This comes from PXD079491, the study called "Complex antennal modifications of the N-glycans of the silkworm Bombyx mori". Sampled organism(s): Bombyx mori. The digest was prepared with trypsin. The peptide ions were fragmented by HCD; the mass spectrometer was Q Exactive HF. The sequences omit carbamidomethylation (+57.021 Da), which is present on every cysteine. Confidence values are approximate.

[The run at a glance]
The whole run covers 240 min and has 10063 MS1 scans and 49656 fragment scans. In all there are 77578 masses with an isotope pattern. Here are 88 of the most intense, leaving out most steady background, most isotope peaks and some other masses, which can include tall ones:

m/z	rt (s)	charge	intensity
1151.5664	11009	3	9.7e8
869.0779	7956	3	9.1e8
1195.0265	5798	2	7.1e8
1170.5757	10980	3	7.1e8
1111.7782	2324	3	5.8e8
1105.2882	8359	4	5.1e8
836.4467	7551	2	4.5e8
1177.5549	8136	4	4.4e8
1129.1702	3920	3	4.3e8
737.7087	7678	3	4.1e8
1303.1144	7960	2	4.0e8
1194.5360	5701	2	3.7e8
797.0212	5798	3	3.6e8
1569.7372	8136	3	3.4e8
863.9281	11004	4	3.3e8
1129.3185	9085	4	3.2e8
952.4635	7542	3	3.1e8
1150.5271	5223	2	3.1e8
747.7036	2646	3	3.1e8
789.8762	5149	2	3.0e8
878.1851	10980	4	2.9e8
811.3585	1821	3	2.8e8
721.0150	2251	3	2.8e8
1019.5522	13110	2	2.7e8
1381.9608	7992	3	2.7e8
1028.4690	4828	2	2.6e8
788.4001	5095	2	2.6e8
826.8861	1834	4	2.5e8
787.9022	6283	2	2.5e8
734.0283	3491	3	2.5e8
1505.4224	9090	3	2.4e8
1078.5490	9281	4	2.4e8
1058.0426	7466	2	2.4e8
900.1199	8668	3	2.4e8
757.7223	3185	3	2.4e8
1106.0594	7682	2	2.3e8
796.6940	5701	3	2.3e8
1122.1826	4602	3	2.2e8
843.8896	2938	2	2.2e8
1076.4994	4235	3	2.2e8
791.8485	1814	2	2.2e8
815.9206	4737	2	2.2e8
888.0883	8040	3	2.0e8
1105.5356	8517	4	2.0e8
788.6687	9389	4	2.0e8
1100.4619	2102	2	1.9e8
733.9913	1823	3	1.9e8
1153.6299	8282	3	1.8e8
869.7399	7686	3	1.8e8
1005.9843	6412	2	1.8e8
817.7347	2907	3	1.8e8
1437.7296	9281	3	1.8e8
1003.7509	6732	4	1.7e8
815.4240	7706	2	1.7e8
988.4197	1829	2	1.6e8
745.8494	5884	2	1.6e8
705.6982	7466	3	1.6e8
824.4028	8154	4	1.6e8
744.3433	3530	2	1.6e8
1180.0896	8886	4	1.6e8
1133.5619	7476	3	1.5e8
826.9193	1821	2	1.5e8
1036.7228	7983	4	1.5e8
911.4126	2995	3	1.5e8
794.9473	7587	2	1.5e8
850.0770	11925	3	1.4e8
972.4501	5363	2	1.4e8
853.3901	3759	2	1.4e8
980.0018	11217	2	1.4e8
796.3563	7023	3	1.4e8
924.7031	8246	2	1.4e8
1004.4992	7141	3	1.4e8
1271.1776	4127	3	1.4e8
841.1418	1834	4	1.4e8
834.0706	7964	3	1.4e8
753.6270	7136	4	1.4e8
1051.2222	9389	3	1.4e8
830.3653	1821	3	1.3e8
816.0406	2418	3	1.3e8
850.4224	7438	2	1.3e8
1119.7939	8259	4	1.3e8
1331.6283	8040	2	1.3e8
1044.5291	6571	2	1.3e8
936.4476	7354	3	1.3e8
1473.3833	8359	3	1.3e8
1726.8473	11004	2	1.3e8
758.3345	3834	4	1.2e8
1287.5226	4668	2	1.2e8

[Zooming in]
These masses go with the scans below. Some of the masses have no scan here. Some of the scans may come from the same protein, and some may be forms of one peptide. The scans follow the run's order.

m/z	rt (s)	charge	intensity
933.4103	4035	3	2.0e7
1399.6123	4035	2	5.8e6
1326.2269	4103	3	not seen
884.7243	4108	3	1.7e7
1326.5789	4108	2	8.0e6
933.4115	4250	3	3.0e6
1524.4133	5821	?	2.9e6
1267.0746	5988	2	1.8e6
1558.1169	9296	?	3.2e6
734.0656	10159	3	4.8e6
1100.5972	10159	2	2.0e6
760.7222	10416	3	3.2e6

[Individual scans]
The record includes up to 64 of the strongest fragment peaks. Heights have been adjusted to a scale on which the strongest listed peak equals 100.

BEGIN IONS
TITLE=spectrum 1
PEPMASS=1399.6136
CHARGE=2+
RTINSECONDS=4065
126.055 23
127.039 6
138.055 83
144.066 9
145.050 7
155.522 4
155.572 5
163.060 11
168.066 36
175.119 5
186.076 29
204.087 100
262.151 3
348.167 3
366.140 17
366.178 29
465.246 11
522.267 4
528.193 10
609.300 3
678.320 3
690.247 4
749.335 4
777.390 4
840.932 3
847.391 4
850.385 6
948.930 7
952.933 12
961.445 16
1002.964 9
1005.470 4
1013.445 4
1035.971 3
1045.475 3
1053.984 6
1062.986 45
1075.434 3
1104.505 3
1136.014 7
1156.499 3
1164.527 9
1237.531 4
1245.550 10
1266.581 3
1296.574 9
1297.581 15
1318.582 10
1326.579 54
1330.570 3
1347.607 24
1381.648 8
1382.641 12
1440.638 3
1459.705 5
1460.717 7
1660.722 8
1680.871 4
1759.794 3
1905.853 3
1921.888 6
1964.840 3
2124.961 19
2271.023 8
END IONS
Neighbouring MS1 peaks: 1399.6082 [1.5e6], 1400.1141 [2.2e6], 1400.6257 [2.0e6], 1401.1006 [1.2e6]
Match: DLHVGSSVN[Glycan:HexNAc2Hex2Fuc1]YTCQAQSR
Match probability: 90%
What each peak is: 138.055 ox HexNAc fragment, 144.066 ox HexNAc fragment, 168.066 ox HexNAc-2H2O, 175.119 y1, 186.076 ox HexNAc-H2O, 204.087 ox HexNAc, 262.151 y2, 348.167 b3-H2O, 366.140 ox HexHexNAc, 366.178 b3, 465.246 b4, 522.267 b5, 528.193 ox Hex2HexNAc, 609.300 b6, 678.320 b7-H2O, 749.335 y6, 777.390 b8-H2O, 847.391 y15++, 850.385 y7, 961.445 Y0++, 1013.445 y8, 1062.986 Y1++, 1136.014 Y1+Fuc++, 1164.527 Y2++, 1245.550 Y3++, 1296.574 y11-NH3, 1326.579 Y4++, 1921.888 Y0, 2124.961 Y1, 2271.023 Y1+Fuc

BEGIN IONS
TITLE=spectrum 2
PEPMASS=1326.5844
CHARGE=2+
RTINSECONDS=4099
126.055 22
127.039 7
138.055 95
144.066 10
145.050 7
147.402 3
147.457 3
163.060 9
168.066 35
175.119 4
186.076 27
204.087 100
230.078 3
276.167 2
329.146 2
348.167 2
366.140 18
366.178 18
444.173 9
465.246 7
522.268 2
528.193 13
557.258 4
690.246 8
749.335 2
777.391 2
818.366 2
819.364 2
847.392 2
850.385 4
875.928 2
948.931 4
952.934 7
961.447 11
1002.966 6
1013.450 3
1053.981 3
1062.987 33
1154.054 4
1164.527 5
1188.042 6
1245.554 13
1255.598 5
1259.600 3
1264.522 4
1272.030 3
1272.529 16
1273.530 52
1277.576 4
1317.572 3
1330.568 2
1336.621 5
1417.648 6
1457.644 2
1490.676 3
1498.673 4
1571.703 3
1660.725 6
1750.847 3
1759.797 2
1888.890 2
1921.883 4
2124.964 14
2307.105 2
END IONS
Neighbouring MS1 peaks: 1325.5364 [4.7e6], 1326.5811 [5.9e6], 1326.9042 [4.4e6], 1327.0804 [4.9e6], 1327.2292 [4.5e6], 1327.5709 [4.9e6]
Match: DLHVGSSVN[Glycan:HexNAc2Hex2]YTCQAQSR
Match probability: 90%
What each peak is: 138.055 ox HexNAc fragment, 144.066 ox HexNAc fragment, 168.066 ox HexNAc-2H2O, 175.119 y1, 186.076 ox HexNAc-H2O, 204.087 ox HexNAc, 348.167 b3-H2O, 366.140 ox HexHexNAc, 366.178 b3, 465.246 b4, 522.268 b5, 528.193 ox Hex2HexNAc, 749.335 y6, 777.391 b8-H2O, 847.392 y15++, 850.385 y7, 961.447 Y0++, 1013.450 y8, 1062.987 Y1++, 1164.527 Y2++, 1245.554 Y3++, 1457.644 y13, 1921.883 Y0, 2124.964 Y1

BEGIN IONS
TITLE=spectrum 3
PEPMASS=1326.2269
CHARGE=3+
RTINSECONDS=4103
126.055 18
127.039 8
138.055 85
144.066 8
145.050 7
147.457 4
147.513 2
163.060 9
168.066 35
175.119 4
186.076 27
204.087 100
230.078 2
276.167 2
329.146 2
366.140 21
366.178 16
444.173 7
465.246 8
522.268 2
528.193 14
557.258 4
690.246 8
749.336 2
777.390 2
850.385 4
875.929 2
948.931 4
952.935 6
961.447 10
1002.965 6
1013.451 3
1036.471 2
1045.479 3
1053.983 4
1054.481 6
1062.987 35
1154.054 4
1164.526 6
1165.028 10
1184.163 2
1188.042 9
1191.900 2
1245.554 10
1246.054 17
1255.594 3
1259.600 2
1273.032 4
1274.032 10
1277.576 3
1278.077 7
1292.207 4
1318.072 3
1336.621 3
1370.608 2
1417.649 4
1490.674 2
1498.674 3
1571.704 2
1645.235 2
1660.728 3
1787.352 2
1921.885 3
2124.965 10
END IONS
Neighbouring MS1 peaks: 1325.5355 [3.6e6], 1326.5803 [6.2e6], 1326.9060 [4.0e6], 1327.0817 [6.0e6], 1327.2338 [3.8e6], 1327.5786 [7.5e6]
Match: DLHVGSSVNYTCQAQSR, glycosylated (about 2054 Da of glycan, composition uncertain), taking the precursor as the M+1 isotope peak
Match probability: 90%
What each peak is: 138.055 ox HexNAc fragment, 144.066 ox HexNAc fragment, 168.066 ox HexNAc-2H2O, 175.119 y1, 186.076 ox HexNAc-H2O, 204.087 ox HexNAc, 366.140 ox HexHexNAc, 366.178 b3, 465.246 b4, 522.268 b5, 528.193 ox Hex2HexNAc, 749.336 y6, 777.390 b8-H2O, 850.385 y7, 961.447 Y0++, 1013.451 y8, 1062.987 Y1++, 1164.526 Y2++, 1165.028 Y2++ isotope, 1245.554 Y3++, 1246.054 Y3++ isotope, 1660.728 b15, 1921.885 Y0, 2124.965 Y1

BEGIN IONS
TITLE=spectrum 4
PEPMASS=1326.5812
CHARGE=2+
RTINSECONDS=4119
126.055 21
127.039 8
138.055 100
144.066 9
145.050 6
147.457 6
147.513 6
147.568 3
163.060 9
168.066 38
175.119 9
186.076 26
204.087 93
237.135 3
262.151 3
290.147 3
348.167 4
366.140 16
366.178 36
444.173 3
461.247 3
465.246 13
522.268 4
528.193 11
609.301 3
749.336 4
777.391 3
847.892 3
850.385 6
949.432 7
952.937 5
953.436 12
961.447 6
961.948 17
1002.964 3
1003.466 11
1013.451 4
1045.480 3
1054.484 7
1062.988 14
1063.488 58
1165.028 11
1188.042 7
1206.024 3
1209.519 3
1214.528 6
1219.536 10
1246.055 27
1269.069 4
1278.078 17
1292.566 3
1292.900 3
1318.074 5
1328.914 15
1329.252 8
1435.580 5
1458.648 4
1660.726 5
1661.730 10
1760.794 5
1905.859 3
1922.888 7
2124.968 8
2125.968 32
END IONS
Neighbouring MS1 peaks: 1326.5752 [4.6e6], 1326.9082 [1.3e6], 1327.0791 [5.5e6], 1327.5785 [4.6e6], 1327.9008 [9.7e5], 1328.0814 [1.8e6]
Match: DLHVGSSVN[Glycan:HexNAc2Hex2]YTCQAQSR
Match probability: 90%
What each peak is: 138.055 ox HexNAc fragment, 144.066 ox HexNAc fragment, 168.066 ox HexNAc-2H2O, 175.119 y1, 186.076 ox HexNAc-H2O, 204.087 ox HexNAc, 237.135 int(HV), 262.151 y2, 348.167 b3-H2O, 366.140 ox HexHexNAc, 366.178 b3, 461.247 y4, 465.246 b4, 522.268 b5, 528.193 ox Hex2HexNAc, 609.301 b6, 749.336 y6, 777.391 b8-H2O, 850.385 y7, 961.447 Y0++, 1013.451 y8, 1062.988 Y1++, 1660.726 b15, 1661.730 b15 isotope, 2124.968 Y1

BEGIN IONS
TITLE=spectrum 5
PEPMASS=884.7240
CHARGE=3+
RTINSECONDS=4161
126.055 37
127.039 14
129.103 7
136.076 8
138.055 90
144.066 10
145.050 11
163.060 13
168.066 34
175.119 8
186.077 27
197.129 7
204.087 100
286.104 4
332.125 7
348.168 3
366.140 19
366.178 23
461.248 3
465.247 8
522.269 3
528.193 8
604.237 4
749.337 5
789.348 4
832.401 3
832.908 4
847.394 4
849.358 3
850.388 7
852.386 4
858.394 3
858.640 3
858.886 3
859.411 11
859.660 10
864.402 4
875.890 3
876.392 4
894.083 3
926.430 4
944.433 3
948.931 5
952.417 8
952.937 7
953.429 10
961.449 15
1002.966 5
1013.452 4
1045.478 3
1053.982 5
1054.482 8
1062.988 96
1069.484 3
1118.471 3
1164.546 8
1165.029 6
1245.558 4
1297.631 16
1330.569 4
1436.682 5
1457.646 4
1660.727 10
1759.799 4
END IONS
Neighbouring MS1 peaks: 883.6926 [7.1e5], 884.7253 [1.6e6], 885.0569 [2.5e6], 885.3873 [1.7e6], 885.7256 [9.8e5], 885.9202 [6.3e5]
Match: DLHVGSSVN[Glycan:HexNAc2Hex2]YTCQAQSR
Match probability: 90%
What each peak is: 136.076 Imm-Y, 138.055 ox HexNAc fragment, 144.066 ox HexNAc fragment, 168.066 ox HexNAc-2H2O, 175.119 y1, 186.077 ox HexNAc-H2O, 204.087 ox HexNAc, 348.168 b3-H2O, 366.140 ox HexHexNAc, 366.178 b3, 461.248 y4, 465.247 b4, 522.269 b5, 528.193 ox Hex2HexNAc, 749.337 y6, 847.394 y15++, 850.388 y7, 961.449 Y0++, 1013.452 y8, 1062.988 Y1++, 1245.558 Y3++, 1457.646 y13

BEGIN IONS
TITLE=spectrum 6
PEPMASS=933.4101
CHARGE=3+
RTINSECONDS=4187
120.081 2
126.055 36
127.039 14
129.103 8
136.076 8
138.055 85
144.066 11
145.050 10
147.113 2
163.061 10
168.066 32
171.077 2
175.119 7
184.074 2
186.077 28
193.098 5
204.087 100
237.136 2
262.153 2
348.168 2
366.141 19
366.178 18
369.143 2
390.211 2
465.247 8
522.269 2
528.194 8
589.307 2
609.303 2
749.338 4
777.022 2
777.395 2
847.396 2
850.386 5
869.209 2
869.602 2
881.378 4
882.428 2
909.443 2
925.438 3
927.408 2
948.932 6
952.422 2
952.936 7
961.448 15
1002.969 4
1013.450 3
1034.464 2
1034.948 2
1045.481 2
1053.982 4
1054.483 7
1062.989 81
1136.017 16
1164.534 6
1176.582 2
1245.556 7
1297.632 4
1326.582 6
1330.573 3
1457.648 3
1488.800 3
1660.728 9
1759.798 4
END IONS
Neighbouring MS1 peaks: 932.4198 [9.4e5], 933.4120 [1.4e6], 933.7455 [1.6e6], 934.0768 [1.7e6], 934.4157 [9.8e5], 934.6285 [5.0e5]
Match: DLHVGSSVN[Glycan:HexNAc2Hex2Fuc1]YTCQAQSR
Match probability: 90%
What each peak is: 136.076 Imm-Y, 138.055 ox HexNAc fragment, 144.066 ox HexNAc fragment, 168.066 ox HexNAc-2H2O, 175.119 y1, 186.077 ox HexNAc-H2O, 204.087 ox HexNAc, 237.136 int(HV), 262.153 y2, 348.168 b3-H2O, 366.141 ox HexHexNAc, 366.178 b3, 390.211 y3, 465.247 b4, 522.269 b5, 528.194 ox Hex2HexNAc, 589.307 y5, 609.303 b6, 749.338 y6, 777.395 b8-H2O, 847.396 y15++, 850.386 y7, 909.443 b9, 961.448 Y0++, 1013.450 y8, 1062.989 Y1++, 1136.017 Y1+Fuc++, 1164.534 Y2++, 1245.556 Y3++, 1326.582 Y4++, 1457.648 y13

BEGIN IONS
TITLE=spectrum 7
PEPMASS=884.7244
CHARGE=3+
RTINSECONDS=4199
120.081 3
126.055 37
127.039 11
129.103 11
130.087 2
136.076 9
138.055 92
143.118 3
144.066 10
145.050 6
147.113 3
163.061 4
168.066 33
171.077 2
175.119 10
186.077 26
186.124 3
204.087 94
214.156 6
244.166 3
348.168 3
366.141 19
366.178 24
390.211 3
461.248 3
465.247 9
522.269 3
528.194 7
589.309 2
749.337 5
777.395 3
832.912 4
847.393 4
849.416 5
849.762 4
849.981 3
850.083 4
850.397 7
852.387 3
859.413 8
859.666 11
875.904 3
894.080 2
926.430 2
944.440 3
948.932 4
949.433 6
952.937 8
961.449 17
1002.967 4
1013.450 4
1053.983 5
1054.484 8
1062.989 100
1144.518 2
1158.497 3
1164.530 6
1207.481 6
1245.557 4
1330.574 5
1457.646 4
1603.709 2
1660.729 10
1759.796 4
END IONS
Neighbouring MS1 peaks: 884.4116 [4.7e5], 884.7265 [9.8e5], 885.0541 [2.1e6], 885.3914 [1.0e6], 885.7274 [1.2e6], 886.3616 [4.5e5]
Match: DLHVGSSVN[Glycan:HexNAc2Hex2]YTCQAQSR
Match probability: 90%
What each peak is: 136.076 Imm-Y, 138.055 ox HexNAc fragment, 144.066 ox HexNAc fragment, 168.066 ox HexNAc-2H2O, 175.119 y1, 186.077 ox HexNAc-H2O, 204.087 ox HexNAc, 348.168 b3-H2O, 366.141 ox HexHexNAc, 366.178 b3, 390.211 y3, 461.248 y4, 465.247 b4, 522.269 b5, 528.194 ox Hex2HexNAc, 589.309 y5, 749.337 y6, 777.395 b8-H2O, 847.393 y15++, 961.449 Y0++, 1013.450 y8, 1062.989 Y1++, 1164.530 Y2++, 1245.557 Y3++, 1457.646 y13, 1660.729 b15

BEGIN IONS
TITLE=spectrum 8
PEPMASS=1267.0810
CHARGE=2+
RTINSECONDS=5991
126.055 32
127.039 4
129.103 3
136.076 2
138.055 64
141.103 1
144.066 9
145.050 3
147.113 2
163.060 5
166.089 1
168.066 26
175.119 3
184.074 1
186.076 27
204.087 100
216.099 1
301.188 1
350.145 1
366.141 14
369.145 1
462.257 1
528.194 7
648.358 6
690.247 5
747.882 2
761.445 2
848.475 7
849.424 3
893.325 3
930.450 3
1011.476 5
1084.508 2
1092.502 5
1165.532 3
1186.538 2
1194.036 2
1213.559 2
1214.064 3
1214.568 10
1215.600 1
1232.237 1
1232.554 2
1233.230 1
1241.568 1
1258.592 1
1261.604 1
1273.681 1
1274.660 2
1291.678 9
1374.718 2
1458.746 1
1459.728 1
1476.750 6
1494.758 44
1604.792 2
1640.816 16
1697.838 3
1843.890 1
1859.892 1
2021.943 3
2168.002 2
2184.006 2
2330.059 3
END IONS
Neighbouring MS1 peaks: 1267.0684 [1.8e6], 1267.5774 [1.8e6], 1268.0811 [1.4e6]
Match: ESNISISVDSLK with an N-glycan of about 1241 Da, composition not settled
Match probability: 90%
What each peak is: 129.103 y1-H2O, 138.055 ox HexNAc fragment, 144.066 ox HexNAc fragment, 147.113 y1, 168.066 ox HexNAc-2H2O, 186.076 ox HexNAc-H2O, 204.087 ox HexNAc, 366.141 ox HexHexNAc, 462.257 y4, 528.194 ox Hex2HexNAc, 648.358 y6, 747.882 Y1++, 761.445 y7, 848.475 y8, 849.424 Y2++, 930.450 Y3++, 1011.476 Y4++, 1092.502 Y5++, 1291.678 Y0, 1494.758 Y1, 1640.816 Y1+Fuc, 1697.838 Y2, 1843.890 Y2+Fuc, 1859.892 Y3, 2021.943 Y4, 2184.006 Y5

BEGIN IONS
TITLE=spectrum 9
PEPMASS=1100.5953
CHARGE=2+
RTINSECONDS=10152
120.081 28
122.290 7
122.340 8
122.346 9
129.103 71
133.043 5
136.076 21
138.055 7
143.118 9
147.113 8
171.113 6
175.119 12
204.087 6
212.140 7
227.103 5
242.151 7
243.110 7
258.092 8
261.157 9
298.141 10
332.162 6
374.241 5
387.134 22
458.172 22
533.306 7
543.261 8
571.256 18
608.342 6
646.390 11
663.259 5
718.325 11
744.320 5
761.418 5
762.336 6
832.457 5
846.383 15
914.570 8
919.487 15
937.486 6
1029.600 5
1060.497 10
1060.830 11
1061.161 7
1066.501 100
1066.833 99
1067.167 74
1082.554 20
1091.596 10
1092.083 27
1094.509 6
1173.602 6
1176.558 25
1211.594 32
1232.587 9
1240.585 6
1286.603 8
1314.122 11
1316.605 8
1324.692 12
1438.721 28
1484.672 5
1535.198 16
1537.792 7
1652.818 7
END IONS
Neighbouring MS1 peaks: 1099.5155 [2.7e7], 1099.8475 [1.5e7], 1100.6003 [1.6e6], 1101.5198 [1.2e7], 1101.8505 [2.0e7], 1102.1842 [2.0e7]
Match: RPLPASAESFDDLLIIESAR
Match probability: 60%
What each peak is: 120.081 Imm-F, 175.119 y1, 914.570 y8, 1029.600 y9, 1091.596 precursor-H2O++, 1092.083 precursor-NH3++, 1286.603 b12
Apparently also in the isolation window: SSGGGTTDVNIEYSADLSALSR (2+), giving 533.306 y5, 646.390 y6, 663.259 b8, 761.418 y7, 832.457 y8, 919.487 y9, 1082.554 y10, 1211.594 y11, 1438.721 y13, 1537.792 y14, 1652.818 y15

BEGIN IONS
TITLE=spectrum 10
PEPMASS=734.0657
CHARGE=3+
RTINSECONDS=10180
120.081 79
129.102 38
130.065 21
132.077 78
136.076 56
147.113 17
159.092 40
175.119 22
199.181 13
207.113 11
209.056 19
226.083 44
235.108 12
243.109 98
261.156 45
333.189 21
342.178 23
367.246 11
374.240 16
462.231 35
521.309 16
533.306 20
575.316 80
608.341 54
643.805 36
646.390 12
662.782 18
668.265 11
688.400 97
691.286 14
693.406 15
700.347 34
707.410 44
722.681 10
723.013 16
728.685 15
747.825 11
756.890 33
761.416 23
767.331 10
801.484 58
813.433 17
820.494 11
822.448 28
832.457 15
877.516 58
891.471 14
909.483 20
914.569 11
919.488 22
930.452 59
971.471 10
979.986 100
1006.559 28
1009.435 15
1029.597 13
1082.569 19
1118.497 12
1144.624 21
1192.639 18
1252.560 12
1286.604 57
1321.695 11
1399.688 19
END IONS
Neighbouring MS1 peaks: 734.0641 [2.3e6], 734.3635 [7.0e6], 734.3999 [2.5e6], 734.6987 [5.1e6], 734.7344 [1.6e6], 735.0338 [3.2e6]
Match: RPLPASAESFDDLLIIESAR
Match probability: 99%
What each peak is: 120.081 Imm-F, 175.119 y1, 333.189 y3, 367.246 b3, 462.231 y4, 575.316 y5, 643.805 b12++, 688.400 y6, 693.406 b7, 700.347 b13++, 756.890 b14++, 801.484 y7, 813.433 b15++, 822.448 b8, 891.471 b9-H2O, 909.483 b9, 914.569 y8, 1029.597 y9, 1144.624 y10, 1286.604 b12, 1399.688 b13
Apparently also in the isolation window: NQVDASHQEWEGLVSFINK (3+), giving 147.113 y1, 243.109 b2, 261.156 y2, 342.178 b3, 374.240 y3, 521.309 y4, 608.341 y5, 707.410 y6, 820.494 y7, 877.516 y8, 1006.559 y9, 1009.435 b9, 1192.639 y10

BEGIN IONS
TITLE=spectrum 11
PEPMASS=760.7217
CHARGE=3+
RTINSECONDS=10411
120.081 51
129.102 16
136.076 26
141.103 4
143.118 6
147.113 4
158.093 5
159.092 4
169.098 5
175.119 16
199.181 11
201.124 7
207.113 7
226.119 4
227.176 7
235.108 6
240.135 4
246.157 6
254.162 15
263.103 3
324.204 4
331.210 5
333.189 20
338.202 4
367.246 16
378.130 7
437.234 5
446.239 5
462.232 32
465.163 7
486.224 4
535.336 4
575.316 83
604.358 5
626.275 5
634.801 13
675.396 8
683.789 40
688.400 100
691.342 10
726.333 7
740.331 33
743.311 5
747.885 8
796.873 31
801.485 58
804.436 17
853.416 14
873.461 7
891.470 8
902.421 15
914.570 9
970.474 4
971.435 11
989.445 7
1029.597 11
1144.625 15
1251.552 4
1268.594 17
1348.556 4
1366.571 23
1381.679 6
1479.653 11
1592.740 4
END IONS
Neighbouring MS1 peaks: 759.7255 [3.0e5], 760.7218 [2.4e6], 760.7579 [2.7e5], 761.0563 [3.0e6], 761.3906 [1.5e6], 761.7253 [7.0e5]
Against scan 10, the neutral mass is about 79.97 Da heavier. Shared peaks include scan 10's y3, y4, y5, y6, y7, y8, y9 and y10. Shifted by that mass, divided by the ion's charge: that scan's b8 to 902.421, b9 to 989.445, b12 to 1366.571, b12++ to 683.789, b13 to 1479.653.
Match: RPLPAS[Phospho]AESFDDLLIIESAR
Match probability: 98%
What each peak is: 120.081 Imm-F, 141.103 int(PA-CO), 158.093 y1-NH3, 169.098 int(PA), 175.119 y1, 199.181 int(LL-CO), 207.113 int(SF-CO), 227.176 int(LL), 235.108 int(SF), 246.157 y2, 254.162 b2, 263.103 int(FD), 333.189 y3, 338.202 b7-H3PO4++, 367.246 b3, 378.130 int(FDD), 446.239 b9-H3PO4++, 462.232 y4, 465.163 int(SFDD), 486.224 b9-H2O++, 535.336 b5, 575.316 y5, 604.358 b6-H3PO4, 626.275 b11++, 634.801 b12-H3PO4++, 675.396 b7-H3PO4, 683.789 b12++, 688.400 y6, 691.342 b13-H3PO4++, 740.331 b13++, 747.885 b14-H3PO4++, 796.873 b14++, 801.485 y7, 804.436 b8-H3PO4, 853.416 b15++, 891.470 b9-H3PO4, 902.421 b8, 914.570 y8, 971.435 b9-H2O, 989.445 b9, 1029.597 y9, 1144.625 y10, 1251.552 b11, 1268.594 b12-H3PO4, 1348.556 b12-H2O, 1366.571 b12, 1381.679 b13-H3PO4, 1479.653 b13, 1592.740 b14

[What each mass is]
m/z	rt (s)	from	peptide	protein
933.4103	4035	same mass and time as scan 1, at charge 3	DLHVGSSVN[Glycan:HexNAc2Hex2Fuc1]YTCQAQSR	Hemolin (A0A8R2R6D9)
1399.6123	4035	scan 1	DLHVGSSVN[Glycan:HexNAc2Hex2Fuc1]YTCQAQSR	Hemolin (A0A8R2R6D9)
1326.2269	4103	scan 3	DLHVGSSVNYTCQAQSR with an N-glycan of about 2054 Da, composition not settled, taking the precursor as the M+1 isotope peak	Hemolin (A0A8R2R6D9)
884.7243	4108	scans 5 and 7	DLHVGSSVN[Glycan:HexNAc2Hex2]YTCQAQSR	Hemolin (A0A8R2R6D9)
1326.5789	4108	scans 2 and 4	DLHVGSSVN[Glycan:HexNAc2Hex2]YTCQAQSR	Hemolin (A0A8R2R6D9)
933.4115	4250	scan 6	DLHVGSSVN[Glycan:HexNAc2Hex2Fuc1]YTCQAQSR	Hemolin (A0A8R2R6D9)
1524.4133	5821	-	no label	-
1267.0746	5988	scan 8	ESNISISVDSLK plus an N-glycan near 1241 Da; its composition is open	Hemolin (A0A8R2R6D9)
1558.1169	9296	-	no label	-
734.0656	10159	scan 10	RPLPASAESFDDLLIIESAR	Hemolin (A0A8R2R6D9)
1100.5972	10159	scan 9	RPLPASAESFDDLLIIESAR (uncertain)	Hemolin (A0A8R2R6D9), if the peptide is right
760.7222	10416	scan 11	RPLPAS[Phospho]AESFDDLLIIESAR	Hemolin (A0A8R2R6D9)

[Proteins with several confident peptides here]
- Scans 1, 2, 3, 4, 5, 6, 7, 8, 10 and 11: 3 peptides of Hemolin (A0A8R2R6D9). These scans cover residues 2437-2453, 2562-2581 and 2712-2723 of its 4079 residues. Scan 9 may belong here too.